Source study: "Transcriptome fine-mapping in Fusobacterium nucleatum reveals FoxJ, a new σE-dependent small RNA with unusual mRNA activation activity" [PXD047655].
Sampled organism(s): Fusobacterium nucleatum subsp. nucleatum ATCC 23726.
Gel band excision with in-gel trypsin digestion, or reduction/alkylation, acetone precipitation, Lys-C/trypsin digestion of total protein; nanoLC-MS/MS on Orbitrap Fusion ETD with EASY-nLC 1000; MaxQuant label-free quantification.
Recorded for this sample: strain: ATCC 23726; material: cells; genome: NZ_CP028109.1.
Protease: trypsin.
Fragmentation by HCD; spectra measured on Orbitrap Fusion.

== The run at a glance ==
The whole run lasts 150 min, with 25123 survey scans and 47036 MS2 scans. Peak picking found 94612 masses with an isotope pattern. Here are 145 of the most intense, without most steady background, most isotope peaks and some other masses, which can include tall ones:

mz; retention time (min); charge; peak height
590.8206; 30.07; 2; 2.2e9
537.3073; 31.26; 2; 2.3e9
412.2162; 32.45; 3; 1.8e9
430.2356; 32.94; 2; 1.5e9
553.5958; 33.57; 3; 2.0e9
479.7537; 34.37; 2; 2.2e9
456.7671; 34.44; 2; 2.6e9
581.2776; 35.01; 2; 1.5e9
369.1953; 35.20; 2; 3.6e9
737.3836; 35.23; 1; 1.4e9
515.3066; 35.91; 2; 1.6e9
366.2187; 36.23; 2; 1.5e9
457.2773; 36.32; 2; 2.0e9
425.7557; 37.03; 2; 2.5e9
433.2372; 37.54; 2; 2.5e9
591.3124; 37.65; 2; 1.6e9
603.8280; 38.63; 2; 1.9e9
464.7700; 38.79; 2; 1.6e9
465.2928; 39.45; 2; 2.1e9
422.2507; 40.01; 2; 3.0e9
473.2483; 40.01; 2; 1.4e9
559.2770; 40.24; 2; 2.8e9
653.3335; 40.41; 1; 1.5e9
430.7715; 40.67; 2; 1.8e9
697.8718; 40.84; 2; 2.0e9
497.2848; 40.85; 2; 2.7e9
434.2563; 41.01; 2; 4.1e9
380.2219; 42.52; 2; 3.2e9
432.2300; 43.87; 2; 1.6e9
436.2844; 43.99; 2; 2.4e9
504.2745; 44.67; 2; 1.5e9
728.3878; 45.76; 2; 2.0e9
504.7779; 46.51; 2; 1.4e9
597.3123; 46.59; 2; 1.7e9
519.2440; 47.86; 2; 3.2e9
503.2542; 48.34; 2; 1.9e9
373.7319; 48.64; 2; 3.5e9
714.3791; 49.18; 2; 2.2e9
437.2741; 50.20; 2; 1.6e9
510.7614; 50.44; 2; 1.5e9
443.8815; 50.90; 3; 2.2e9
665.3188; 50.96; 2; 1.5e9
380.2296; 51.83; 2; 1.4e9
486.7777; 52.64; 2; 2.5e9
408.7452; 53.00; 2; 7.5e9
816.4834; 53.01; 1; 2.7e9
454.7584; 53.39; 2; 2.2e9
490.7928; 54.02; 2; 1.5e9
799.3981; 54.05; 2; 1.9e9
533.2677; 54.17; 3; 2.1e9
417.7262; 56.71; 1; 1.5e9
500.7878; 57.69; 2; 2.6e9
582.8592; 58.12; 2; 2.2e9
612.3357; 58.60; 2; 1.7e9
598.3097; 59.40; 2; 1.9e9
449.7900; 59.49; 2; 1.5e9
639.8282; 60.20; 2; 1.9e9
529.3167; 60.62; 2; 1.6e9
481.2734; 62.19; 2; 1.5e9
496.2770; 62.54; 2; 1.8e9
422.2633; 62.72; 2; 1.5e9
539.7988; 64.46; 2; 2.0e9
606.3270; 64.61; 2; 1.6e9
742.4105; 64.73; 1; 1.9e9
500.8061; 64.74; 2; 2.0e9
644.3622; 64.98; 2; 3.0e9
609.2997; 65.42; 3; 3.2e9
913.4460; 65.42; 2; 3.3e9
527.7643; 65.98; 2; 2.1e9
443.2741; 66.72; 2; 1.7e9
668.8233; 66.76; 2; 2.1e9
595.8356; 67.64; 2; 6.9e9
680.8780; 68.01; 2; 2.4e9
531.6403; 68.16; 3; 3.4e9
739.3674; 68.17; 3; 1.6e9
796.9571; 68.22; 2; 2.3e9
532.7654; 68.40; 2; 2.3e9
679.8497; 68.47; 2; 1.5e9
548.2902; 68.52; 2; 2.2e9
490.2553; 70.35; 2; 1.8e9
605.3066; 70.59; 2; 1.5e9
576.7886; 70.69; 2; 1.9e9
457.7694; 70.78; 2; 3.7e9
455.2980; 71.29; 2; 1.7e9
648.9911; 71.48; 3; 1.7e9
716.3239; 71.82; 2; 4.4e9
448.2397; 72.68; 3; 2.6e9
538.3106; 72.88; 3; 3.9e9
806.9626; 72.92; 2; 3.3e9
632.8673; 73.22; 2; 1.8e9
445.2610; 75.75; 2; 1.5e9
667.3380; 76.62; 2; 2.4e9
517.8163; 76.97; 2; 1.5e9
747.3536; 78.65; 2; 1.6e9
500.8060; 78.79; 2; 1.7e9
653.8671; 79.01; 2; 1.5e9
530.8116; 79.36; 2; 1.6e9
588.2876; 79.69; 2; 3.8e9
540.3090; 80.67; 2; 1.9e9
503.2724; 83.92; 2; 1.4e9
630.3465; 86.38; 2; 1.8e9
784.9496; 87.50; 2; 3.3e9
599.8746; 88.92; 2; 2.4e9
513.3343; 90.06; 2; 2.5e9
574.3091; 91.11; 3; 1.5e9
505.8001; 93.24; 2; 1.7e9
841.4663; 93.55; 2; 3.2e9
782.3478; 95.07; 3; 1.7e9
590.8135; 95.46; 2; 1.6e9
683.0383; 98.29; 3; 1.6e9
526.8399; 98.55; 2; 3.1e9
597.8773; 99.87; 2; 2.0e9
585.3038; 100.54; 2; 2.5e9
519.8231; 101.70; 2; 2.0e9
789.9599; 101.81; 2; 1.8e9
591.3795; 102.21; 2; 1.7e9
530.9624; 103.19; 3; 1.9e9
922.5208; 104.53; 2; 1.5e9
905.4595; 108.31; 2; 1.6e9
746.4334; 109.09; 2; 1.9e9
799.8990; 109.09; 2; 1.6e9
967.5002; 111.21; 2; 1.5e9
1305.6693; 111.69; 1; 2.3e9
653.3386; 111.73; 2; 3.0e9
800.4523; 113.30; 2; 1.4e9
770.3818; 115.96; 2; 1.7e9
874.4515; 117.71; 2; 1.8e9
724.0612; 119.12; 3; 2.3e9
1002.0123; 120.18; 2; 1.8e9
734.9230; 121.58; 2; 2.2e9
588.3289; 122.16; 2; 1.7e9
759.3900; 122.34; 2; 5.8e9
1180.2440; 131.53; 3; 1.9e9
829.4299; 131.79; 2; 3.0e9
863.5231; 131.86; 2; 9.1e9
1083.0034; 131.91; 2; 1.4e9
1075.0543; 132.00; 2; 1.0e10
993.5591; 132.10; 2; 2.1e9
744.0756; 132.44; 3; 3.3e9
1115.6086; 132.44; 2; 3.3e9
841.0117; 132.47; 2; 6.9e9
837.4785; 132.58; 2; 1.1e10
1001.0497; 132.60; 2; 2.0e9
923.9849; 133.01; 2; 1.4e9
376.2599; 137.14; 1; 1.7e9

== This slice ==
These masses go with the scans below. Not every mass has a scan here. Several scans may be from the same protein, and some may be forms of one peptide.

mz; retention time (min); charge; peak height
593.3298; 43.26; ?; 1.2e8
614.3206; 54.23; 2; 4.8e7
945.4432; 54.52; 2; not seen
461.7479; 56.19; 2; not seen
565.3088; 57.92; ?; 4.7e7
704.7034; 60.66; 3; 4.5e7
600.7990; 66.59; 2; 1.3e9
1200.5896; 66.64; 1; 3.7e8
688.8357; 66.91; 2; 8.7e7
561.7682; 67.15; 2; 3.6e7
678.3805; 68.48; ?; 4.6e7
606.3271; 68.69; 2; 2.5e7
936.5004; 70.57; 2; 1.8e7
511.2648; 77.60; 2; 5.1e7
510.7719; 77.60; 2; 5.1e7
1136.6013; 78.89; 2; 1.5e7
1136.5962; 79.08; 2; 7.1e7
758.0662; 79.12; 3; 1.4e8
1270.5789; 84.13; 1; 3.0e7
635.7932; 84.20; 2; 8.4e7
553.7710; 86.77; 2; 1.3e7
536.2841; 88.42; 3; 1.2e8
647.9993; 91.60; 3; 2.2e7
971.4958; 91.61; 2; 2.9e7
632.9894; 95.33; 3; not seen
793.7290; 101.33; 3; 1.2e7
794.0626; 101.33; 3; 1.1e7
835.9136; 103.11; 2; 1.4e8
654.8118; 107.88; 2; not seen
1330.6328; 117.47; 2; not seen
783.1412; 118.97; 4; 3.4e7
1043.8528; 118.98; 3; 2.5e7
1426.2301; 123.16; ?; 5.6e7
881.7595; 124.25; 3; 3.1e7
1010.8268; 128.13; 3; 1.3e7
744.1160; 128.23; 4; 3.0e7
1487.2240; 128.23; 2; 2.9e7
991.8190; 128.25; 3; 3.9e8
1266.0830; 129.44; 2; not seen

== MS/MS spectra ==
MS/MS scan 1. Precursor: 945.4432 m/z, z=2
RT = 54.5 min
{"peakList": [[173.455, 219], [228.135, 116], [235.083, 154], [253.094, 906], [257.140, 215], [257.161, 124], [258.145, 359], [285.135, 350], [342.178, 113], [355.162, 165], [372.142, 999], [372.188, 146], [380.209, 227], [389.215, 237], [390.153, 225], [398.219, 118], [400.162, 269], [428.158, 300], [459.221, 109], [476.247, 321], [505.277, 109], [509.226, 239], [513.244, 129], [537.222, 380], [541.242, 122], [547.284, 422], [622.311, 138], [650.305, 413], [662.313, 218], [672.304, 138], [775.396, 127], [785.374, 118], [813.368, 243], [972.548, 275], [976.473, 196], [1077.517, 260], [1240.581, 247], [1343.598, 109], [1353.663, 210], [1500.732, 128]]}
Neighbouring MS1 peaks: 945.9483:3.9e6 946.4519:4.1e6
Annotated peaks: int(NL) 228.135; b2-H2O 235.083; b2 253.094; int(HF-CO) 257.140; y2-H2O 257.161; y2-NH3 258.145; int(HF) 285.135; b3-H2O 372.142; y3-NH3 372.188; y3 389.215; b3 390.153; int(HFL) 398.219; int(DHF) 400.162; y4-NH3 459.221; y4 476.247; a4 509.226; int(DHFL) 513.244; b4 537.222; y5 547.284; a5 622.311; b5 650.305; y6 662.313; b11²⁺ 672.304; y7 775.396; a6 785.374; b6 813.368; y9 976.473; y10 1077.517; y11 1240.581; b11 1343.598; y12 1353.663; y13 1500.732
Top hit: HDHFLYTSNLDASNQK
Assignment confidence: firm, 99%
Source protein: Nickel transporter (HMPREF0397_1681, D5REP6)

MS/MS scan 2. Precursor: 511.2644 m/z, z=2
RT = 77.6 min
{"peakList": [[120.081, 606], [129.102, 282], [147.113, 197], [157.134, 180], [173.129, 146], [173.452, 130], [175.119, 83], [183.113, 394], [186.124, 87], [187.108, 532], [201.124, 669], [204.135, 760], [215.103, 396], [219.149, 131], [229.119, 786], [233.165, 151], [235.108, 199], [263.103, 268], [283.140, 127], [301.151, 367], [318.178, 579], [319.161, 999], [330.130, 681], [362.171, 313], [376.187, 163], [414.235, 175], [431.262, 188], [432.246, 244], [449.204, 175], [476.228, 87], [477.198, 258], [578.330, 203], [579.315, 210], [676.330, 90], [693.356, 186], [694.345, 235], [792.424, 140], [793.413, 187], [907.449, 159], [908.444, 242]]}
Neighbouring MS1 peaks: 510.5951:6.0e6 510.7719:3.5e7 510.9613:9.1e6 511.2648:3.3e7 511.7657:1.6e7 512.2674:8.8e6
Annotated peaks: immonium F 120.081; y1-H2O 129.102; y1 147.113; y2-H2O 186.124; y2-NH3 187.108; a2 201.124; y2 204.135; int(DV) 215.103; b2 229.119; int(DF-CO) 235.108; int(DF) 263.103; y3-H2O 301.151; y3 319.161; int(DVD) 330.130; int(VDF) 362.171; int(DFI) 376.187; y4-H2O 414.235; y4 432.246; int(DVDF) 477.198; y5 579.315; y6-H2O 676.330; y6 694.345; y7 793.413; y8 908.444
Top hit: IDVDFIN[Deamidated]GK
Assignment confidence: fair, 80%
Source protein: Nickel transporter (HMPREF0397_1681, D5REP6), if the peptide is right

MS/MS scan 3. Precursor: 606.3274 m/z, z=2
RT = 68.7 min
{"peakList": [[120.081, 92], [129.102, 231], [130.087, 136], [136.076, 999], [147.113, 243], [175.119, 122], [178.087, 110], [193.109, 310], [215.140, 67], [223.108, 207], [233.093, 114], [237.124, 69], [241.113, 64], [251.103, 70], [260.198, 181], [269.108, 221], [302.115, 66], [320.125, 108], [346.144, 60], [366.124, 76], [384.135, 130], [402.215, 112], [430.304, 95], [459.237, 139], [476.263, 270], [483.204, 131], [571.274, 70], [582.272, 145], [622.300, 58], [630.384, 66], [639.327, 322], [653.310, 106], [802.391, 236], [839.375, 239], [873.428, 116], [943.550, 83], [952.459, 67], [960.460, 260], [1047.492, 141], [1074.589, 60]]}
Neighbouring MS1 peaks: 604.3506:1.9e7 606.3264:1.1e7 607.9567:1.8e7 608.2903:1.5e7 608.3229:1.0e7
Annotated peaks: y1-H2O 129.102; y1-NH3 130.087; y1 147.113; a2 241.113; y2 260.198; b2 269.108; int(MDV) 346.144; b3-H2O 366.124; b3 384.135; y4 430.304; b4 483.204; b5 582.272; y6 630.384; b6 653.310; b8 839.375; y9 943.550; b9 952.459; y10 1074.589
Top hit: HMDVVAEGIIK
Assignment confidence: firm, 99%
Source protein: Tyrosine phenol-lyase (tpl, Q8RHM6)

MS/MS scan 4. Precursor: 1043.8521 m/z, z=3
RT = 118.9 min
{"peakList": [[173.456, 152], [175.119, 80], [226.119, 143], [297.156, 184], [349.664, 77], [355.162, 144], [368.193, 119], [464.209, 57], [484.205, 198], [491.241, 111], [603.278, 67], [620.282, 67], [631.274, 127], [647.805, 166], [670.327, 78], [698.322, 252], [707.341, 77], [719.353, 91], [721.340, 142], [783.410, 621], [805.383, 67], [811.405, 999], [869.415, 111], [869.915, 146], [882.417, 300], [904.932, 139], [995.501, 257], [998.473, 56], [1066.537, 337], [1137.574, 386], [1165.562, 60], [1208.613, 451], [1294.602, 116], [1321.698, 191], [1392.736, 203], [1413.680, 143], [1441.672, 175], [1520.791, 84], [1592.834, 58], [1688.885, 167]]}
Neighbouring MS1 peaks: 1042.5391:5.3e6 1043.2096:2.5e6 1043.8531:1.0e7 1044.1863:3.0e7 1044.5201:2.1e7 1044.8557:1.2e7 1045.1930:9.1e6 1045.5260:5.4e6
Annotated peaks: y1 175.119; int(PQ) 226.119; int(PAQ) 297.156; b5²⁺ 349.664; int(PQE) 355.162; int(PAQA) 368.193; b3 464.209; int(PQEE) 484.205; y4 491.241; y5 620.282; int(PQEEF) 631.274; b10²⁺ 647.805; a5 670.327; b5 698.322; y6 719.353; b11²⁺ 721.340; a6 783.410; b13²⁺ 805.383; b6 811.405; b14²⁺ 869.415; b14²⁺ 13C 869.915; y7 882.417; b15²⁺ 904.932; y8 995.501; y9 1066.537; y10 1137.574; b9 1165.562; y11 1208.613; b10 1294.602; y12 1321.698; y13 1392.736; a11 1413.680; b11 1441.672; y14 1520.791; y16 1688.885
Top hit: RFC[Carbamidomethyl]PHIPQEEFPAQALAAAIYVEC[Carbamidomethyl]GVR
Assignment confidence: firm, 99%
Source protein: Tyrosine phenol-lyase (tpl, Q8RHM6)

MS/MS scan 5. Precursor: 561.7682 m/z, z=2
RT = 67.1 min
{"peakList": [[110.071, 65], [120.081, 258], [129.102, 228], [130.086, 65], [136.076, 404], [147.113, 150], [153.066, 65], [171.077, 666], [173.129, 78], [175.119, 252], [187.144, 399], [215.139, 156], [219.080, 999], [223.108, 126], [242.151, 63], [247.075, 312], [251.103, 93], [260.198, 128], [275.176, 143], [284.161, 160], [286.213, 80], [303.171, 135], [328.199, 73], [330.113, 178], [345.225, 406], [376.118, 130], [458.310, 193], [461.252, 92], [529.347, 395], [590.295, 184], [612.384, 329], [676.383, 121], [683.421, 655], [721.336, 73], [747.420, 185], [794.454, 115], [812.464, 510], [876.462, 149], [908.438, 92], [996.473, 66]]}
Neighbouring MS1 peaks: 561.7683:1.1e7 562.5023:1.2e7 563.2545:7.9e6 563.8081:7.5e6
Annotated peaks: y1 175.119; a2 219.080; int(AIG) 242.151; b2 247.075; y3-NH3 328.199; y3 345.225; b3 376.118; y4 458.310; y5 529.347; y6-CH4SO 612.384; y6 676.383; y7-CH4SO 683.421; y7 747.420; y8-CH4SO 812.464; y8 876.462
Top hit: DMEAM[Oxidation]AIGLR
Assignment confidence: firm, 99%
Source protein: Tyrosine phenol-lyase (tpl, Q8RHM6)

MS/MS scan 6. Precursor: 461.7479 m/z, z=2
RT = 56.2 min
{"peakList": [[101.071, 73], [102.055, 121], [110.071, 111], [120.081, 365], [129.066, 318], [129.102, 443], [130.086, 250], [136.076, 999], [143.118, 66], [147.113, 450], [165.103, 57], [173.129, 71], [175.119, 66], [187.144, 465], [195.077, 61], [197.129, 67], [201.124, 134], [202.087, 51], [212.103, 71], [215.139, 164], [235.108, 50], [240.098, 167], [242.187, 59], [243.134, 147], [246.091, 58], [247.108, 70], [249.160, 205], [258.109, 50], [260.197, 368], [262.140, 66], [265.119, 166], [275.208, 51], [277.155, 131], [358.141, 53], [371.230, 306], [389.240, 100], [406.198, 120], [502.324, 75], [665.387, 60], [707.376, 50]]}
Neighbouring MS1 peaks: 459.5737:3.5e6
Annotated peaks: immonium Q 101.071; a1 102.055; y1-H2O 129.102; y1-NH3 130.086; immonium Y 136.076; y1 147.113; int(IE-CO) 215.139; b2-H2O 240.098; y2-H2O 242.187; int(IE) 243.134; int(YI-CO) 249.160; b2 258.109; y2 260.197; int(YI) 277.155; y3-H2O 371.230; y3 389.240; int(YIE) 406.198; y4 502.324; y5 665.387
Top hit: EQYIEIK
Assignment confidence: good, 90%

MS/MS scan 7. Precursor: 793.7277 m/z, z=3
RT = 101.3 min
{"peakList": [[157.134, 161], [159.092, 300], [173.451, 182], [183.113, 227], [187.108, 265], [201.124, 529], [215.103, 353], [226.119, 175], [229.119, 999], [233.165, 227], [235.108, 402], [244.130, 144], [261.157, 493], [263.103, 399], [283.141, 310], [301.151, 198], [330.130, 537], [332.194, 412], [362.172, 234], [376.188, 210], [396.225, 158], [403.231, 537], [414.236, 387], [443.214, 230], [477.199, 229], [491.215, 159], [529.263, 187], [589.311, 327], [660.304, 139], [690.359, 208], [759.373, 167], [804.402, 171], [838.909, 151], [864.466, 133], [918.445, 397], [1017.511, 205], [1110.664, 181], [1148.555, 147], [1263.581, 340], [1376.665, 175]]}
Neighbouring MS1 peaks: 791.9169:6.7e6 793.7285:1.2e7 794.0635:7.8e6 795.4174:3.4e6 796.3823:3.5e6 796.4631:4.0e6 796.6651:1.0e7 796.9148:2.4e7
Annotated peaks: immonium W 159.092; int(DV-CO) 187.108; a2 201.124; int(DV) 215.103; b2 229.119; int(DF-CO) 235.108; y2-NH3 244.130; y2 261.157; int(DF) 263.103; int(N[Deamidated]GK) 301.151; int(DVD) 330.130; y3 332.194; int(VDF) 362.172; int(DFI) 376.188; y4 403.231; int(IN[Deamidated]GK) 414.236; b4 443.214; int(DVDF) 477.199; int(DFIN[Deamidated]) 491.215; y5 589.311; y6 690.359; y7 804.402; y15²⁺ 838.909; y8 918.445; y9 1017.511; y10 1148.555; y11 1263.581; y12 1376.665
Top hit: IDVDFIN[Deamidated]GKIDMVNNTWAANK
Assignment confidence: good, 95%
Source protein: Nickel transporter (HMPREF0397_1681, D5REP6)

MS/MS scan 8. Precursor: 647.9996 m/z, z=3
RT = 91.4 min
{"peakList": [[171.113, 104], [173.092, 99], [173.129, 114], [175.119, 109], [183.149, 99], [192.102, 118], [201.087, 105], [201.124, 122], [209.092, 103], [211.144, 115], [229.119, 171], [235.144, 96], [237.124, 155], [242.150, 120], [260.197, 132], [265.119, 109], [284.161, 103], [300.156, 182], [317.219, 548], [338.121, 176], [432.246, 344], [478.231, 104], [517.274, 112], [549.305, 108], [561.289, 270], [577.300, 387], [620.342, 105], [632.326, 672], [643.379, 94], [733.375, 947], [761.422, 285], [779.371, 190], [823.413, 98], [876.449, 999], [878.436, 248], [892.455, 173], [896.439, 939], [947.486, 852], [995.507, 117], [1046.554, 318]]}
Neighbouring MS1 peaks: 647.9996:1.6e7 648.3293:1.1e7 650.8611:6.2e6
Annotated peaks: int(VA) 171.113; int(TA) 173.092; int(AE) 201.087; int(LD-CO) 201.124; int(LD) 229.119; int(YT-CO) 237.124; y2 260.197; int(YT) 265.119; int(ALD) 300.156; y3 317.219; y4 432.246; b4 478.231; a5 549.305; y5 561.289; b5 577.300; y6 632.326; y7 733.375; b7 761.422; b8 876.449; y8 896.439; b9 947.486; y9 995.507; b10 1046.554
Top hit: KGEYVALDAVYTAEDGLK
Assignment confidence: firm, 99%
Source protein: Nickel transporter (HMPREF0397_1681, D5REP6)

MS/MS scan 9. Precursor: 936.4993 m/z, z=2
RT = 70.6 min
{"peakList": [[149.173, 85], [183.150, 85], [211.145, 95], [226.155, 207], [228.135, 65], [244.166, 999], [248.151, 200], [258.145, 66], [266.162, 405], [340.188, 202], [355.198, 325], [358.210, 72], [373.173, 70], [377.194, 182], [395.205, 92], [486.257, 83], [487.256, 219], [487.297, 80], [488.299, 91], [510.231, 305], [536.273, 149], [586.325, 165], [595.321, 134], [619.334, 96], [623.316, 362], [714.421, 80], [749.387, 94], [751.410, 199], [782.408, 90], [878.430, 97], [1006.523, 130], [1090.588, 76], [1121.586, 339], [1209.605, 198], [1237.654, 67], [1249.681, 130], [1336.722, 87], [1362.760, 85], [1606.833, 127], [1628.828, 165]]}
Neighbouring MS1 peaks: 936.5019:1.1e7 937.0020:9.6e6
Annotated peaks: int(PL-CO) 183.150; int(PL) 211.145; y2-H2O 226.155; y2 244.166; b2-H2O 248.151; int(KE) 258.145; b2 266.162; int(PLE) 340.188; y3-H2O 355.198; int(KED) 373.173; b3-H2O 377.194; b3 395.205; int(KEDI) 486.257; int(PLEF) 487.256; b4 510.231; y4 536.273; int(PLEFV) 586.325; a5 595.321; b10²⁺ 619.334; b5 623.316; int(PLEFVY) 749.387; b6 751.410; y6 782.408; y8-H2O 1006.523; b9 1090.588; y9 1121.586; b10 1237.654; y10 1249.681; b11 1336.722; y11 1362.760; y13 1606.833; b13 1628.828
Top hit: HKEDIKPLEFVYEPK
Assignment confidence: firm, 99%
Source protein: Tyrosine phenol-lyase (tpl, Q8RHM6)

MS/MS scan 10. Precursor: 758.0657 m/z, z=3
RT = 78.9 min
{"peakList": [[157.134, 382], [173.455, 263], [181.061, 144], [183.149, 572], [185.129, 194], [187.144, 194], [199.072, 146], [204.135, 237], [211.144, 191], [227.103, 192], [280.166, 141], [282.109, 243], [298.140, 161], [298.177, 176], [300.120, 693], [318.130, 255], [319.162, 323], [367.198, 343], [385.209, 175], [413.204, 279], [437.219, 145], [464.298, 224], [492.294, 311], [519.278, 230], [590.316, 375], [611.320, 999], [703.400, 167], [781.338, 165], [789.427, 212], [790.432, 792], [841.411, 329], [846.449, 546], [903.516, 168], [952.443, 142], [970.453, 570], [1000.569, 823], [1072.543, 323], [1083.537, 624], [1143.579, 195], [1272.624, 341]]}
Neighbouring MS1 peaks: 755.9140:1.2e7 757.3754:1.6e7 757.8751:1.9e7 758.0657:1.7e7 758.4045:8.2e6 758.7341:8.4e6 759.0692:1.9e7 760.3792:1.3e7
Annotated peaks: a2 157.134; int(PI-CO) 183.149; b2 185.129; y2 204.135; int(PI) 211.144; int(PE) 227.103; int(PIS-H2O) 280.166; int(PAE) 298.140; int(PIS) 298.177; y3 319.162; a5 464.298; b5 492.294; y5 519.278; y6 590.316; y7 703.400; b8 789.427; y8 790.432; b9 846.449; y9 903.516; y10 1000.569; b11 1072.543; b12 1143.579; b13 1272.624
Top hit: AILGHPAEGPEAEPISIATVDGK
Assignment confidence: firm, 99%
Source protein: Nickel transporter (HMPREF0397_1681, D5REP6)
Probable co-eluting peptide: ESTIIETEPFGYK/2 at m/z 757.37, with b3 318.130; y3 367.198; y5 611.320; y7 841.411; y8 970.453; y9 1083.537

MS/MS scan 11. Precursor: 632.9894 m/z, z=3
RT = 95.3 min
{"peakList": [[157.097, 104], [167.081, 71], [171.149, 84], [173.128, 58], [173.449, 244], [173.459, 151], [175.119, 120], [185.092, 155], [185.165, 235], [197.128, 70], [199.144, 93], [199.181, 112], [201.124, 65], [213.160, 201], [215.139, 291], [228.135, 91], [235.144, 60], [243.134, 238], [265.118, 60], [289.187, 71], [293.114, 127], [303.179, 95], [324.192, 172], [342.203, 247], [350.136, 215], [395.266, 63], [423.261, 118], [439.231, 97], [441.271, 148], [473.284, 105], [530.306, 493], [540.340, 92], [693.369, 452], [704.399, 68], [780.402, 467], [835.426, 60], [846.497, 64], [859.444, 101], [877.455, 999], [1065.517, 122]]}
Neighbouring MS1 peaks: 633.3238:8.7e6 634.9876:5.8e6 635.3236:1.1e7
Annotated peaks: int(PS-CO) 157.097; int(PS-H2O) 167.081; int(VV-CO) 171.149; y1 175.119; int(PS) 185.092; int(IV-CO) 185.165; int(VV) 199.144; int(IV) 213.160; a2 215.139; int(GGL) 228.135; b2 243.134; int(YE-CO) 265.118; int(YE) 293.114; y3 303.179; b3-H2O 324.192; b3 342.203; int(YEG) 350.136; b4-H2O 423.261; y9²⁺ 439.231; b4 441.271; y5 473.284; y6 530.306; b5 540.340; y7 693.369; y8 780.402; y9-H2O 859.444; y9 877.455; y11 1065.517
Top hit: EIVVVYEGMPSYGGLAGR
Assignment confidence: tentative, 50%
Alternatives: ELVVVYEGMPSYGGLAGR [tentative, 50%]
These differ only by I and L, which have the same mass.
Source protein: Tyrosine phenol-lyase (tpl, Q8RHM6)

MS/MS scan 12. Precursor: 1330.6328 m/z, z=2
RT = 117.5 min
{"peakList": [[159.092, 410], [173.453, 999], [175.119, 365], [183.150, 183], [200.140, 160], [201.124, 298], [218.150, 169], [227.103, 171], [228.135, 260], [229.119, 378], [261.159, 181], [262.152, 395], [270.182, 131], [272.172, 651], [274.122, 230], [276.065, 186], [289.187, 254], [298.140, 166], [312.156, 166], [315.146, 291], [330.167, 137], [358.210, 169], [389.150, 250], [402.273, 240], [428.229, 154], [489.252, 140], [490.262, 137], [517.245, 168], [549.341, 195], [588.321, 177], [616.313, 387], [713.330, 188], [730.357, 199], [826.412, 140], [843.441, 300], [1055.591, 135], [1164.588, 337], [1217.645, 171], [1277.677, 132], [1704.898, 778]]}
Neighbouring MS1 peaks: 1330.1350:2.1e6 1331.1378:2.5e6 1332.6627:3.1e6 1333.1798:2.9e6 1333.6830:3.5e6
Annotated peaks: y2-H2O 200.140; y2-NH3 201.124; y2 218.150; b2-NH3 227.103; int(IGG) 228.135; y3 289.187; int(DC[Carbamidomethyl]L) 389.150; y4 402.273; a4 489.252; b4 517.245; y5 549.341; a5 588.321; b5 616.313; b6-NH3 713.330; b6 730.357; b7-NH3 826.412; b7 843.441; b11 1217.645
Top hit: KDC[Carbamidomethyl]LVNIGGFLC[Carbamidomethyl]M[Oxidation]NDEDLFLAAK as its M+1 isotope
Assignment confidence: good, 85%
Source protein: Tyrosine phenol-lyase (tpl, Q8RHM6)

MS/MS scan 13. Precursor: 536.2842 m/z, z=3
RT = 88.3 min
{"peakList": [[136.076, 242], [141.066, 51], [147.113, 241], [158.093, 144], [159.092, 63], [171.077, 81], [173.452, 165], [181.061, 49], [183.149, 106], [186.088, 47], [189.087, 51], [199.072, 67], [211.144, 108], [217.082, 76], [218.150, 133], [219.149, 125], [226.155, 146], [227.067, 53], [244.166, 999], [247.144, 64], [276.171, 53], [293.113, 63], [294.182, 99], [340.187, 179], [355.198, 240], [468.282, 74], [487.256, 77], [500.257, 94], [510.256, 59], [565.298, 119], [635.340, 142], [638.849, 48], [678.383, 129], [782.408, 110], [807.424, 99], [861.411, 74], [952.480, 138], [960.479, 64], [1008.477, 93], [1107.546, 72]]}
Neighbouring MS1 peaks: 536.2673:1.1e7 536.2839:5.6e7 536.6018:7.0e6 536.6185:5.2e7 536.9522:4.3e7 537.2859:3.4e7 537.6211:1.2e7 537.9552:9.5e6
Annotated peaks: immonium Y 136.076; y1 147.113; int(PL-CO) 183.149; int(PL) 211.144; a2 217.082; int(FV-CO) 219.149; y2-H2O 226.155; b2-H2O 227.067; y2 244.166; int(FV) 247.144; int(YE) 293.113; b6-NH3²⁺ 340.187; y3-H2O 355.198; int(KPLE) 468.282; int(PLEF) 487.256; b5-H2O 565.298; y5 635.340; b6-H2O 678.383; y6 782.408; b7-H2O 807.424
Top hit: EDIKPLEFVYEPK
Assignment confidence: good, 90%
Source protein: Tyrosine phenol-lyase (tpl, Q8RHM6)

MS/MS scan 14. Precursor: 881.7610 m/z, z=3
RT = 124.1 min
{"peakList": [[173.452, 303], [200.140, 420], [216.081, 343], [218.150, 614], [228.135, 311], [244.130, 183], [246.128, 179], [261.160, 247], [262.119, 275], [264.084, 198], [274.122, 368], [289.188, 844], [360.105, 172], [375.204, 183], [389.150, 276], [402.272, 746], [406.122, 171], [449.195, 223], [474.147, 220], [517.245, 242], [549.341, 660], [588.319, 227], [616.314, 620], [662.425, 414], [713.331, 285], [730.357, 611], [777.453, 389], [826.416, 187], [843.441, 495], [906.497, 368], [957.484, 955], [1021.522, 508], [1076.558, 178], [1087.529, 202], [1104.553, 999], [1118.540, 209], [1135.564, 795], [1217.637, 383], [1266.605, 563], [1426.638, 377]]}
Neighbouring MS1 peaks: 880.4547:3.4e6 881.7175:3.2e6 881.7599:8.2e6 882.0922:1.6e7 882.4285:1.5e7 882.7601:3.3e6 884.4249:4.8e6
Annotated peaks: y2-H2O 200.140; y2 218.150; int(NI) 228.135; b2 244.130; int(C[Carbamidomethyl]L-CO) 246.128; int(FL) 261.160; int(GGF) 262.119; int(C[Carbamidomethyl]L) 274.122; y3 289.188; int(DED) 360.105; int(IGGF) 375.204; int(DC[Carbamidomethyl]L) 389.150; y4 402.272; int(C[Carbamidomethyl]MN) 406.122; int(NDED) 474.147; b4 517.245; y5 549.341; a5 588.319; b5 616.314; y6 662.425; b6-NH3 713.331; b6 730.357; y7 777.453; b7-NH3 826.416; b7 843.441; y8 906.497; b9 957.484; y9 1021.522; a10 1076.558; b10-NH3 1087.529; b10 1104.553; y10-NH3 1118.540; y10 1135.564; b11 1217.637; y11 1266.605; y12 1426.638
Top hit: KDC[Carbamidomethyl]LVNIGGFLC[Carbamidomethyl]MNDEDLFLAAK
Assignment confidence: firm, 99%
Source protein: Tyrosine phenol-lyase (tpl, Q8RHM6)

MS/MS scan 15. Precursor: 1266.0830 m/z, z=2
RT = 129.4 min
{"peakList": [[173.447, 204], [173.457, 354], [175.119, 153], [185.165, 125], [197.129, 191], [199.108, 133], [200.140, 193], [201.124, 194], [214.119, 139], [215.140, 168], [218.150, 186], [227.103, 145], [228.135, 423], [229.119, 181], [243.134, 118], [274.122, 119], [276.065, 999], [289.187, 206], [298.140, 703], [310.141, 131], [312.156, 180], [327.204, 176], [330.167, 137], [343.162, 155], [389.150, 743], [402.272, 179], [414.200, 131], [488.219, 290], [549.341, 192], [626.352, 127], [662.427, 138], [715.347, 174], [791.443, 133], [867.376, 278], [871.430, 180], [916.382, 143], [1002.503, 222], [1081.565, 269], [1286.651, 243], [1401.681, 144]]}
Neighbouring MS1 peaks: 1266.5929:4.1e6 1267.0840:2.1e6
Compared with scan 14, this peptide measures about 112.11 Da lighter. Shared peaks include scan 14's y2, y3, y4, y5 and y6.
Annotated peaks: y2-H2O 200.140; y2-NH3 201.124; y2 218.150; int(IGG) 228.135; b2 276.065; y3 289.187; int(LVN) 327.204; b3 389.150; y4 402.272; b4 488.219; y5 549.341; y6 662.427; b6 715.347
Top hit: DC[Carbamidomethyl]LVNIGGFLC[Carbamidomethyl]M[Oxidation]NDEDLFLAAK
Assignment confidence: good, 90%
Source protein: Tyrosine phenol-lyase (tpl, Q8RHM6)

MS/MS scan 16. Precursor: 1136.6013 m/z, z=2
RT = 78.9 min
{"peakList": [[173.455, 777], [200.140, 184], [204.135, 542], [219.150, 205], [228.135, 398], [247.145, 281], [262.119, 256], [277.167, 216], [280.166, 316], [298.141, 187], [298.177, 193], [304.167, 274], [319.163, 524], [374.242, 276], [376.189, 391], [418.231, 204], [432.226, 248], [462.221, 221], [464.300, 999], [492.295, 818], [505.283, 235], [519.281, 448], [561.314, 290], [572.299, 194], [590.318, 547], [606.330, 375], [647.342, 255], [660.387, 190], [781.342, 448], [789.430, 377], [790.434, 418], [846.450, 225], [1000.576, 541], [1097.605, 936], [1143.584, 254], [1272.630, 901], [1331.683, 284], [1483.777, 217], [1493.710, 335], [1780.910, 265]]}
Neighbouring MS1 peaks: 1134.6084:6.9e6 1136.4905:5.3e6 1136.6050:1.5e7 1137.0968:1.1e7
Same neutral mass as scan 10, at another charge and at about the same time. The peaks in common include scan 10's b12, b13, y2, y3, y5, y6, y8 and y10.
Annotated peaks: y2 204.135; int(PIS-H2O) 280.166; int(PAE) 298.141; int(PIS) 298.177; y3 319.163; y4 418.231; a5 464.300; b5 492.295; y5 519.281; b12²⁺ 572.299; y6 590.318; b7 660.387; b8 789.430; y8 790.434; b9 846.450; y10 1000.576; b12 1143.584; b13 1272.630; y15 1483.777; y18 1780.910
Top hit: AILGHPAEGPEAEPISIATVDGK
Assignment confidence: firm, 99%
Source protein: Nickel transporter (HMPREF0397_1681, D5REP6)

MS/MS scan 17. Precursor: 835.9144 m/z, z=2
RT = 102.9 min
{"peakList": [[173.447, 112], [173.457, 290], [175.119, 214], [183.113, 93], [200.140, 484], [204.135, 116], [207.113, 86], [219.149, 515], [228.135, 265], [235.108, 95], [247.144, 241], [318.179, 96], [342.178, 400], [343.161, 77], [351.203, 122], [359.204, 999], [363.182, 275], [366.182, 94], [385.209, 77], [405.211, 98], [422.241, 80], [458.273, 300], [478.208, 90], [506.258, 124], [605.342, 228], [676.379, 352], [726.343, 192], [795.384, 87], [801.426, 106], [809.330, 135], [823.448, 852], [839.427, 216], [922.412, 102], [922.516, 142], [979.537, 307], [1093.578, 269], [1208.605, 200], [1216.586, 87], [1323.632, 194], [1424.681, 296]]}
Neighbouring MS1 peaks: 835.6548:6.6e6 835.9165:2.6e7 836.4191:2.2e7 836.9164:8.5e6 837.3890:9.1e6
Annotated peaks: y1 175.119; a2 219.149; b2 247.144; y3-NH3 342.178; y3 359.204; int(FAF) 366.182; y4 458.273; y5 605.342; y6 676.379; y7 823.448; y8 922.516; y9 979.537; y10 1093.578; y11 1208.605; y12 1323.632; y13 1424.681
Top hit: VFTDDNGVFAFVPSR
Assignment confidence: firm, 99%
Source protein: Nickel transporter (HMPREF0397_1681, D5REP6)
Probable co-eluting peptide: NINLDYVLGYTSGNK/2 at m/z 835.92, with b2 228.135; y3 318.179; y4 405.211; y5 506.258; y7 726.343; y8 839.427; y11 1216.586

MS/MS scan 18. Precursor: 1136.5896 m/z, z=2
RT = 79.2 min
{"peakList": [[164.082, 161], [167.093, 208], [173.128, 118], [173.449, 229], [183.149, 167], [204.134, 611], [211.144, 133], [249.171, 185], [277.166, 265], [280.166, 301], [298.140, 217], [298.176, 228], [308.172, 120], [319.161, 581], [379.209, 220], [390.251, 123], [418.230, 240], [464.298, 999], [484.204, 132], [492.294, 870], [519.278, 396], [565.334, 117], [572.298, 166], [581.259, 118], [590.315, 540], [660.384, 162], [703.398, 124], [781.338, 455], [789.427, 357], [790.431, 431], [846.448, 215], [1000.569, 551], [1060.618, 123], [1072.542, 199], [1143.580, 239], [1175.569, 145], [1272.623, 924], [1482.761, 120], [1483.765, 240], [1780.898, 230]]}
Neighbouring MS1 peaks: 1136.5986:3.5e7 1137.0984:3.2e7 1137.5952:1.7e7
The same neutral mass as scan 10, in a different charge state and at about the same time. Recurring here: scan 10's b13, y2, y3, y5, y6, y7, y8 and y10.
Annotated peaks: int(PI-CO) 183.149; y2 204.134; int(PI) 211.144; int(PIS-H2O) 280.166; int(PAE) 298.140; int(PIS) 298.176; int(LGH) 308.172; y3 319.161; y4 418.230; a5 464.298; b5 492.294; y5 519.278; b12²⁺ 572.298; int(PAEGPE) 581.259; y6 590.315; b7 660.384; y7 703.398; b8 789.427; y8 790.431; b9 846.448; y10 1000.569; b11 1072.542; b12 1143.580; b13 1272.623; b15 1482.761; y15 1483.765; y18 1780.898
Top hit: AILGHPAEGPEAEPISIATVDGK
Assignment confidence: good, 90%
Source protein: Nickel transporter (HMPREF0397_1681, D5REP6)

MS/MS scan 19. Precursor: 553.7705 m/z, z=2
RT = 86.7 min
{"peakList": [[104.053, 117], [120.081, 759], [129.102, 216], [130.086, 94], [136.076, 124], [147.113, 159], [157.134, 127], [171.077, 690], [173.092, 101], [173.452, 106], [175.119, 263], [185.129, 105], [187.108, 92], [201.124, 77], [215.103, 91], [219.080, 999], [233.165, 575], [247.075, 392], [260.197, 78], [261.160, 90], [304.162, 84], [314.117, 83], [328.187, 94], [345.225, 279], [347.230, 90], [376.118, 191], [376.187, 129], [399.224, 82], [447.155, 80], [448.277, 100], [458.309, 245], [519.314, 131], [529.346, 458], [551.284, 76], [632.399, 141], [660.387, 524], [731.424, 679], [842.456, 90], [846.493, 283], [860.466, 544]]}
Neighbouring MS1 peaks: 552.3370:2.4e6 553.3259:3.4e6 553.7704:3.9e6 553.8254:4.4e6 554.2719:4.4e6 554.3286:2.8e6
Against scan 5, the neutral mass is about 16.00 Da lighter. Recurring here: scan 5's b2, b3, y1, y3, y4 and y5. Moved by the same mass: that scan's y6 to 660.387, y7 to 731.424, y8 to 860.466.
Annotated peaks: immonium M 104.053; int(AI-CO) 157.134; y1 175.119; int(AI) 185.129; a2 219.080; b2 247.075; y3 345.225; b3 376.118; b4 447.155; y4 458.309; y5 529.346; y6 660.387; y7 731.424; y8-H2O 842.456; y8 860.466
Top hit: DMEAMAIGLR
Assignment confidence: firm, 99%
Source protein: Tyrosine phenol-lyase (tpl, Q8RHM6)

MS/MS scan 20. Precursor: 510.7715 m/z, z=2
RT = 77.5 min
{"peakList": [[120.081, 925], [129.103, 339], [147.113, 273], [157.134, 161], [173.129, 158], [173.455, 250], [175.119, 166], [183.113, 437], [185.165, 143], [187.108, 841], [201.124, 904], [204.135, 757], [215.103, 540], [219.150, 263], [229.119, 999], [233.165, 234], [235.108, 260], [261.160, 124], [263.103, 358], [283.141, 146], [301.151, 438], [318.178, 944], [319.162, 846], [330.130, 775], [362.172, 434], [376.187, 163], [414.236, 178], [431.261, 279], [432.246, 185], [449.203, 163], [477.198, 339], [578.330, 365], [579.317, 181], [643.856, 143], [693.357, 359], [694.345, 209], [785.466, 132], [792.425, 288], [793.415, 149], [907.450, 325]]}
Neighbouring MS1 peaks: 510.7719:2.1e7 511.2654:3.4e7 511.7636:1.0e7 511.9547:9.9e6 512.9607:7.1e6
Annotated peaks: immonium F 120.081; y1-H2O 129.103; y1 147.113; y2-NH3 187.108; a2 201.124; y2 204.135; int(DV) 215.103; b2 229.119; int(FI-CO) 233.165; int(DF-CO) 235.108; int(FI) 261.160; int(DF) 263.103; y3-NH3 301.151; y3 318.178; int(DVD) 330.130; int(VDF) 362.172; int(DFI) 376.187; y4-NH3 414.236; y4 431.261; int(DVDF) 477.198; y5 578.330; y6 693.357; y7 792.425; y8 907.450
Top hit: IDVDFINGK
Assignment confidence: firm, 99%
Source protein: Nickel transporter (HMPREF0397_1681, D5REP6)

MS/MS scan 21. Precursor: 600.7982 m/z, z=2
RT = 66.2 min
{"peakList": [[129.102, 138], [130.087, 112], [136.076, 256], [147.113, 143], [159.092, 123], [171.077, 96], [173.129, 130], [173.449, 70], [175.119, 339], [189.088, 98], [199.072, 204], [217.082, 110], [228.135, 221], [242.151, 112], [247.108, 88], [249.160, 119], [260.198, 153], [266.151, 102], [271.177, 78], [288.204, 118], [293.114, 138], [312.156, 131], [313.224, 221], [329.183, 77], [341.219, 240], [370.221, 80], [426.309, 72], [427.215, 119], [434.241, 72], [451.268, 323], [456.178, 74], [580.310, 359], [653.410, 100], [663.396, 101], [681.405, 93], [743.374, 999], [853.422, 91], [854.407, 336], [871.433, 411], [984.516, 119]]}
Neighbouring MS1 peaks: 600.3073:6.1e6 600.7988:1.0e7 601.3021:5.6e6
Annotated peaks: immonium Y 136.076; y1 175.119; a2 189.088; b2-H2O 199.072; b2 217.082; int(LQ) 242.151; y2-NH3 271.177; y2 288.204; int(YE) 293.114; b3-H2O 312.156; int(SLQ) 329.183; y6-H2O²⁺ 427.215; y3-NH3 434.241; y3 451.268; int(YEY) 456.178; y4 580.310; y5 743.374; y6-H2O 853.422; y6-NH3 854.407; y6 871.433; y7 984.516
Top hit: ESLQYEYIR
Assignment confidence: firm, 99%
Source protein: Tyrosine phenol-lyase (tpl, Q8RHM6)

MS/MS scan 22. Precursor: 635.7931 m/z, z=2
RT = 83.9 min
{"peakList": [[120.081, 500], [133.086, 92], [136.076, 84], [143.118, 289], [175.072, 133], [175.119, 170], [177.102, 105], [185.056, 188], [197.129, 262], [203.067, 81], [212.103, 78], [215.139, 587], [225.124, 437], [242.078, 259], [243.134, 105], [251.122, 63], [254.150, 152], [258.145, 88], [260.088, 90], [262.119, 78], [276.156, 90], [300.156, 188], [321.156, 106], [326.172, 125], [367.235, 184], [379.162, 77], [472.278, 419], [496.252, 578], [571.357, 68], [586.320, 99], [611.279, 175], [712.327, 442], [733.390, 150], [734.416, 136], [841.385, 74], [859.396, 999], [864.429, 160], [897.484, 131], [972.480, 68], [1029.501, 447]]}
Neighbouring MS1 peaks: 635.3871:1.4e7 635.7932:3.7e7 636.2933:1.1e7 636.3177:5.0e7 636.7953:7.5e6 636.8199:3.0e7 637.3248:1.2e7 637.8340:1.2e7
Annotated peaks: immonium F 120.081; a2 175.072; b2-H2O 185.056; b2 203.067; b3-H2O 242.078; y2-H2O 258.145; b3 260.088; y2 276.156; int(PVE) 326.172; y4 472.278; y5 586.320; y6 733.390; y7 864.429
Top hit: DSGFMFNPVEK
Assignment confidence: firm, 99%
Source protein: Nickel transporter (HMPREF0397_1681, D5REP6)
Probable co-eluting peptide: ELGIFTDSAYR/2 at m/z 636.32, with y1 175.119; b2 243.134; b3 300.156; y4 496.252; y5 611.279; y6 712.327; y7 859.396; y8 972.480; y9 1029.501

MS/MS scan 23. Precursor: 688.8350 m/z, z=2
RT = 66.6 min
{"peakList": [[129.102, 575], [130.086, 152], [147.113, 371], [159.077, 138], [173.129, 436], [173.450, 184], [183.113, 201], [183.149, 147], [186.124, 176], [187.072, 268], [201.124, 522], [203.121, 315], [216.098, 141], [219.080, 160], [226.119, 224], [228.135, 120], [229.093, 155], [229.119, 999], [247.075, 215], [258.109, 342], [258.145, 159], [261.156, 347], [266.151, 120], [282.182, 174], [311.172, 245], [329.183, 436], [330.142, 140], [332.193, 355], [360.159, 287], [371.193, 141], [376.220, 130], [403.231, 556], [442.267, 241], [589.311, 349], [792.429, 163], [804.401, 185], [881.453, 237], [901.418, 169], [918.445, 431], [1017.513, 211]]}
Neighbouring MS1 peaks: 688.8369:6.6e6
Against scan 7, the neutral mass is about 1002.51 Da lighter. Shared peaks include that scan's b2, y2, y3, y4, y5, y7, y8 and y9.
Annotated peaks: y1-H2O 129.102; y1-NH3 130.086; y1 147.113; a2 201.124; int(NT) 216.098; int(DM-CO) 219.080; int(NN) 229.093; b2 229.119; int(DM) 247.075; y2 261.156; int(NNT) 330.142; y3 332.193; b3 360.159; y4 403.231; y5 589.311; y7 804.401; y8-NH3 901.418; y8 918.445; y9 1017.513
Top hit: IDMVNNTWAANK
Assignment confidence: firm, 99%
Source protein: Nickel transporter (HMPREF0397_1681, D5REP6)

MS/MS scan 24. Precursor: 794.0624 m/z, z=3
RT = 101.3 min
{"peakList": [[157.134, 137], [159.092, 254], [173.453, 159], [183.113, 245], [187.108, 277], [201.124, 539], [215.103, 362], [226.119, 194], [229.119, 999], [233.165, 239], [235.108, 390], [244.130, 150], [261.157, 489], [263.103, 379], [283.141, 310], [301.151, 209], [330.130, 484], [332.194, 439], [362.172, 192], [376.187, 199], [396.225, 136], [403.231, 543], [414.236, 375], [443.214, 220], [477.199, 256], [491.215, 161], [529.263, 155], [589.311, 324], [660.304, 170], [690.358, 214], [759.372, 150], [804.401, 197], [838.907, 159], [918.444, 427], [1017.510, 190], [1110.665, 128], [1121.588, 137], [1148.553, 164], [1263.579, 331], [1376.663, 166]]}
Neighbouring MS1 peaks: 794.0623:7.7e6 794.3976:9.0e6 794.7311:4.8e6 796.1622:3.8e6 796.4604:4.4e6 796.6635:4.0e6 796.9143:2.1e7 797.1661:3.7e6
Annotated peaks: immonium W 159.092; int(DV-CO) 187.108; a2 201.124; int(DV) 215.103; b2 229.119; int(DF-CO) 235.108; y2-NH3 244.130; y2 261.157; int(DF) 263.103; int(DVD) 330.130; y3 332.194; int(VDF) 362.172; int(DFI) 376.187; y4 403.231; int(GKLD) 414.236; b4 443.214; int(DVDF) 477.199; y5 589.311; y6 690.358; y7 804.401; y8 918.444
Top hit: IDVDFINGKLDMTNNTWAANK
Assignment confidence: good, 90%
Source protein: a variant or close relative of Nickel transporter (HMPREF0397_1681, D5REP6)

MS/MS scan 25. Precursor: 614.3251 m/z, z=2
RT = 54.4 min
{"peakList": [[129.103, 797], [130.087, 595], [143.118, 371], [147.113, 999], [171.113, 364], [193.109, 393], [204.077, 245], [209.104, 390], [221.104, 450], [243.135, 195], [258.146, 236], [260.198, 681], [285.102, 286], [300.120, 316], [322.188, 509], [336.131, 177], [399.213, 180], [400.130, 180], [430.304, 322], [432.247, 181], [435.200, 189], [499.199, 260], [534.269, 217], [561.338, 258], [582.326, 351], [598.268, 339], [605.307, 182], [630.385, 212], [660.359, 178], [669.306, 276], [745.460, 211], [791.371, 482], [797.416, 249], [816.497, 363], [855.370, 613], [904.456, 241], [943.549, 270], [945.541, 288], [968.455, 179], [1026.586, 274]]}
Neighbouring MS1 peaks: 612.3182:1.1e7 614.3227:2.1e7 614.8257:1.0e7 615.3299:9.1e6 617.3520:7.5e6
Against scan 3, the neutral mass is about 16.00 Da heavier. Recurring here: that scan's y1, y2, y4, y6 and y9. Shifted by that mass: scan 3's b2 to 285.102, b3 to 400.130, b4 to 499.199, b5 to 598.268, b6 to 669.306.
Annotated peaks: y1-H2O 129.103; y1-NH3 130.087; y1 147.113; b2-CH4SO 221.104; y2 260.198; b2 285.102; b3-CH4SO 336.131; b3 400.130; y4 430.304; b4-CH4SO 435.200; b4 499.199; b5-CH4SO 534.269; precursor-CH4SO²⁺ 582.326; b5 598.268; b6-CH4SO 605.307; y6 630.385; b6 669.306; b8-CH4SO 791.371; b8 855.370; b9-CH4SO 904.456; y9 943.549; b9 968.455; y10-CH4SO 1026.586
Top hit: HM[Oxidation]DVVAEGIIK
Assignment confidence: firm, 99%
Source protein: Tyrosine phenol-lyase (tpl, Q8RHM6)

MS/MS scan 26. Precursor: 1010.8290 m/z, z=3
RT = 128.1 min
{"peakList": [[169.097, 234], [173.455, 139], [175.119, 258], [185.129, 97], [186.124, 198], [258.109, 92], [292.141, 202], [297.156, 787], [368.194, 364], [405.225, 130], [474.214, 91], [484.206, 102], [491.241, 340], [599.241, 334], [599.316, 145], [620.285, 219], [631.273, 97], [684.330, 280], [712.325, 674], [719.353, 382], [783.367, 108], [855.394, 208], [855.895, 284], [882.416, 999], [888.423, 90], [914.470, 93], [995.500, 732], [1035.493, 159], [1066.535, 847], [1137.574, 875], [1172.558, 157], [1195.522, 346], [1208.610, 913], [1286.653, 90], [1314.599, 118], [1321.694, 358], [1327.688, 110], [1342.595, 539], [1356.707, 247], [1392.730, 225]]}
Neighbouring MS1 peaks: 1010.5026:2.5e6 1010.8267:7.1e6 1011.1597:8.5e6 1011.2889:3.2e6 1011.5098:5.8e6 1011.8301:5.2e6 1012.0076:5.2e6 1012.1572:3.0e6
Against scan 4, the neutral mass is about 99.07 Da lighter. Recurring here: scan 4's y6, y7, y8, y9, y10, y11, y12 and y13. Shifted by that mass, divided by the ion's charge: scan 4's b5 to 599.241 (b4 here), b6 to 712.325 (b5 here), b10 to 1195.522 (b9 here), b11 to 1342.595 (b10 here), b15²⁺ to 855.394 (b14²⁺ here).
Annotated peaks: int(PA) 169.097; y1 175.119; int(AL) 185.129; int(QE) 258.109; int(PH[Carbamidomethyl]) 292.141; int(PAQ) 297.156; int(PAQA) 368.194; int(PH[Carbamidomethyl]I) 405.225; y4-NH3 474.214; int(PQEE) 484.206; y4 491.241; b4 599.241; y5 620.285; int(PQEEF) 631.273; a5 684.330; b5 712.325; y6 719.353; b14²⁺ 855.394; b14²⁺ 13C 855.895; y7 882.416; y8 995.500; y9 1066.535; y10 1137.574; b9 1195.522; y11 1208.610; a10 1314.599; y12 1321.694; b10 1342.595; y13 1392.730
Top hit: FC[Carbamidomethyl]PH[Carbamidomethyl]IPQEEFPAQALAAAIYVEC[Carbamidomethyl]GVR
Assignment confidence: fair, 65%
Alternatives: [Carbamidomethyl]-FC[Carbamidomethyl]PHIPQEEFPAQALAAAIYVEC[Carbamidomethyl]GVR [speculative, 5%]
The site of the modification is ambiguous.
Source protein: Tyrosine phenol-lyase (tpl, Q8RHM6), if the peptide is right

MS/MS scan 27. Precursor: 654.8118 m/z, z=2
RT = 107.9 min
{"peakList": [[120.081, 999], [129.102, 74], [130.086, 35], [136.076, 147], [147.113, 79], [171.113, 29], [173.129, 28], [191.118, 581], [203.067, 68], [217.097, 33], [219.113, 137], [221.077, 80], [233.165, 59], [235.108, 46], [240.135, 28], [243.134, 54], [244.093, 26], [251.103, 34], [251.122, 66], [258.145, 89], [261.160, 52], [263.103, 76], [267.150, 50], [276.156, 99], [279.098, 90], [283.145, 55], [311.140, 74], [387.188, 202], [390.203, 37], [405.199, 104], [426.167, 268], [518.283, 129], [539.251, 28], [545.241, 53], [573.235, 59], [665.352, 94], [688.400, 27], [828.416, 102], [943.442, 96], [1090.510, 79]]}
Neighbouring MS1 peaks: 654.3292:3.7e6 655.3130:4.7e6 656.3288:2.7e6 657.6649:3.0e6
Annotated peaks: immonium F 120.081; y1-H2O 129.102; y1-NH3 130.086; immonium Y 136.076; y1 147.113; a2 191.118; b2 219.113; int(FI-CO) 233.165; int(FD-CO) 235.108; int(IE) 243.134; int(DY-CO) 251.103; y2-H2O 258.145; int(FI) 261.160; int(FD) 263.103; y2 276.156; int(DY) 279.098; int(YF-CO) 283.145; int(YF) 311.140; y3-H2O 387.188; int(FIE) 390.203; y3 405.199; int(FDY) 426.167; y4 518.283; int(DYFI) 539.251; int(FFDY) 573.235; y5 665.352; y6 828.416; y7 943.442; y8 1090.510
Top hit: AFFDYFIEEK
Assignment confidence: firm, 99%
Source protein: SsrA-binding protein (smpB, D5RAL7)

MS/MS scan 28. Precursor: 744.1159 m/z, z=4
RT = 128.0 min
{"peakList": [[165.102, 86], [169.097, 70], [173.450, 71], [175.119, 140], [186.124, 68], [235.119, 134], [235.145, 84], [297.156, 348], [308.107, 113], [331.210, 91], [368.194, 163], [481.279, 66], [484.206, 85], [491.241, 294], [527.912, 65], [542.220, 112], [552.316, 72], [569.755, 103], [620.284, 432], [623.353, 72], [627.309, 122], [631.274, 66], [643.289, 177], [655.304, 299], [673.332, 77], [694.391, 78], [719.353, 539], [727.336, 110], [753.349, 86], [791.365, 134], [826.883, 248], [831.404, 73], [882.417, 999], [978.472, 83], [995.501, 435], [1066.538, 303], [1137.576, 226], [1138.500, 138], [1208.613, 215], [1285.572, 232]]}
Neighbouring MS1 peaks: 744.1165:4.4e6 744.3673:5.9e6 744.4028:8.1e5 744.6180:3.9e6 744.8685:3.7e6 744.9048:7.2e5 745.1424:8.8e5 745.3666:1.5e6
Against scan 4, the neutral mass is about 156.10 Da lighter. Shared peaks include scan 4's y4, y5, y6, y7, y8, y9, y10 and y11. Shifted by that mass, divided by the ion's charge: that scan's b3 to 308.107 (b2 here), b5 to 542.220 (b4 here), b6 to 655.304 (b5 here), b10 to 1138.500 (b9 here), b10²⁺ to 569.755 (b9²⁺ here).
Annotated peaks: int(PA) 169.097; y1 175.119; int(PH) 235.119; int(PAQ) 297.156; b2 308.107; y3 331.210; int(PAQA) 368.194; int(PAQAL) 481.279; int(PQEE) 484.206; y4 491.241; b4 542.220; int(PAQALA) 552.316; b9²⁺ 569.755; y5 620.284; a5 627.309; int(PQEEF) 631.274; b10²⁺ 643.289; b5 655.304; y6 719.353; b12²⁺ 727.336; b13²⁺ 791.365; b14²⁺ 826.883; y7 882.417; y8-NH3 978.472; y8 995.501; y9 1066.538; y10 1137.576; b9 1138.500; y11 1208.613; b10 1285.572
Top hit: FC[Carbamidomethyl]PHIPQEEFPAQALAAAIYVEC[Carbamidomethyl]GVR
Assignment confidence: firm, 99%
Source protein: Tyrosine phenol-lyase (tpl, Q8RHM6)

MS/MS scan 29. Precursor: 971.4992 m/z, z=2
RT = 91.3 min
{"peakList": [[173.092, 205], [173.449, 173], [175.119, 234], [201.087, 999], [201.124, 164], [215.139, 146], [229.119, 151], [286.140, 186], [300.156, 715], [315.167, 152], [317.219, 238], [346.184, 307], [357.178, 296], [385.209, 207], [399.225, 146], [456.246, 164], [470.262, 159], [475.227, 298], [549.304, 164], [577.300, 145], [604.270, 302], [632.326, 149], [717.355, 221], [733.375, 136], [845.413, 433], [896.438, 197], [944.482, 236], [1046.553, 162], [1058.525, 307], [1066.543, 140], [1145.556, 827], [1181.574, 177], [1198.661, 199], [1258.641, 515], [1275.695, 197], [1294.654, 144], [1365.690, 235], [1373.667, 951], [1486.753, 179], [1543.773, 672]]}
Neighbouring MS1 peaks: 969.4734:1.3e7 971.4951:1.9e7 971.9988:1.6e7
The same neutral mass as scan 8, at another charge and at about the same time. Recurring here: scan 8's b5, b10, y3, y6, y7 and y8.
Annotated peaks: b3 315.167; y3 317.219; a5 549.304; b5 577.300; y6 632.326; y7 733.375; y8 896.438; b10 1046.553; y10 1066.543; y11 1181.574; y12 1294.654; y13 1365.690
Top hit: KGEYVALDAVYTAEDGLK
Assignment confidence: firm, 99%
Source protein: Nickel transporter (HMPREF0397_1681, D5REP6)
Probable co-eluting peptide: AEVVGIDLSNVQIEEGNR/2 at m/z 971.50, with y1 175.119; b2 201.087; b3 300.156; y3 346.184; b4 399.225; b5 456.246; y4 475.227; y5 604.270; y6 717.355; y7 845.413; y8 944.482; y9 1058.525; y10 1145.556; y11 1258.641; y12 1373.667; y13 1486.753; y14 1543.773

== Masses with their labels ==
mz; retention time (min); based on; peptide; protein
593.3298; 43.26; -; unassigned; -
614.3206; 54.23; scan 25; HM[Oxidation]DVVAEGIIK; tpl
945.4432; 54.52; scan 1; HDHFLYTSNLDASNQK; Nickel transporter (D5REP6)
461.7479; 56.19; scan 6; EQYIEIK; -
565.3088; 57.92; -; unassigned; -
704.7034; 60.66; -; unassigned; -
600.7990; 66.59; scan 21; ESLQYEYIR; tpl
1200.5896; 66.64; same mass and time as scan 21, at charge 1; ESLQYEYIR; tpl
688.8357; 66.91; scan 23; IDMVNNTWAANK; Nickel transporter (D5REP6)
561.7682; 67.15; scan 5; DMEAM[Oxidation]AIGLR; tpl
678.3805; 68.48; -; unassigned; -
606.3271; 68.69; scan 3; HMDVVAEGIIK; tpl
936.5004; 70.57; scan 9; HKEDIKPLEFVYEPK; tpl
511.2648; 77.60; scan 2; IDVDFIN[Deamidated]GK (uncertain); Nickel transporter (D5REP6), if the peptide is right
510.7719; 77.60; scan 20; IDVDFINGK; Nickel transporter (D5REP6)
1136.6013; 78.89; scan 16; AILGHPAEGPEAEPISIATVDGK; Nickel transporter (D5REP6)
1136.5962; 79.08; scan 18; AILGHPAEGPEAEPISIATVDGK; Nickel transporter (D5REP6)
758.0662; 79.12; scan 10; AILGHPAEGPEAEPISIATVDGK; Nickel transporter (D5REP6)
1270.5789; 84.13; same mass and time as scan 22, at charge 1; DSGFMFNPVEK; Nickel transporter (D5REP6)
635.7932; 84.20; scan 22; DSGFMFNPVEK; Nickel transporter (D5REP6)
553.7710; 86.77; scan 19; DMEAMAIGLR; tpl
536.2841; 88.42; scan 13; EDIKPLEFVYEPK; tpl
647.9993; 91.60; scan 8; KGEYVALDAVYTAEDGLK; Nickel transporter (D5REP6)
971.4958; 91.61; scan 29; KGEYVALDAVYTAEDGLK; Nickel transporter (D5REP6)
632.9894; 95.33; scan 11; EIVVVYEGMPSYGGLAGR (I or L uncertain); tpl
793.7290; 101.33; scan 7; IDVDFIN[Deamidated]GKIDMVNNTWAANK; Nickel transporter (D5REP6)
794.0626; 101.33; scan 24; IDVDFINGKLDMTNNTWAANK; a variant or close relative of Nickel transporter (D5REP6)
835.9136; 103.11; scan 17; VFTDDNGVFAFVPSR; Nickel transporter (D5REP6)
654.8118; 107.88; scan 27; AFFDYFIEEK; smpB
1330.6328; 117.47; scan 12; KDC[Carbamidomethyl]LVNIGGFLC[Carbamidomethyl]M[Oxidation]NDEDLFLAAK as its M+1 isotope; tpl
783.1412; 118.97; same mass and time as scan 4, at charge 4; RFC[Carbamidomethyl]PHIPQEEFPAQALAAAIYVEC[Carbamidomethyl]GVR; tpl
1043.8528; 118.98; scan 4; RFC[Carbamidomethyl]PHIPQEEFPAQALAAAIYVEC[Carbamidomethyl]GVR; tpl
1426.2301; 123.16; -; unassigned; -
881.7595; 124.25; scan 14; KDC[Carbamidomethyl]LVNIGGFLC[Carbamidomethyl]MNDEDLFLAAK; tpl
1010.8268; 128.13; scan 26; FC[Carbamidomethyl]PH[Carbamidomethyl]IPQEEFPAQALAAAIYVEC[Carbamidomethyl]GVR (uncertain); tpl, if the peptide is right
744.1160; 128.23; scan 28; FC[Carbamidomethyl]PHIPQEEFPAQALAAAIYVEC[Carbamidomethyl]GVR; tpl
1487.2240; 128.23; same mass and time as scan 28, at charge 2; FC[Carbamidomethyl]PHIPQEEFPAQALAAAIYVEC[Carbamidomethyl]GVR; tpl
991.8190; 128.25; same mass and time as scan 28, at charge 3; FC[Carbamidomethyl]PHIPQEEFPAQALAAAIYVEC[Carbamidomethyl]GVR; tpl
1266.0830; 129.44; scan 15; DC[Carbamidomethyl]LVNIGGFLC[Carbamidomethyl]M[Oxidation]NDEDLFLAAK; tpl

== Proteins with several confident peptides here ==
- Scans 1, 7, 8, 10, 16, 17, 18, 20, 22, 23, 24 and 29: 9 peptides of Nickel transporter (HMPREF0397_1681, D5REP6) or of its close relatives. Scan 2 may belong here too.
- Scans 3, 4, 5, 9, 11, 12, 13, 14, 15, 19, 21, 25 and 28: 10 peptides of Tyrosine phenol-lyase (tpl, Q8RHM6). These scans cover residues 260-319, 354-380, 419-429 and 433-447 of its 460 residues. Scan 26 may belong here too.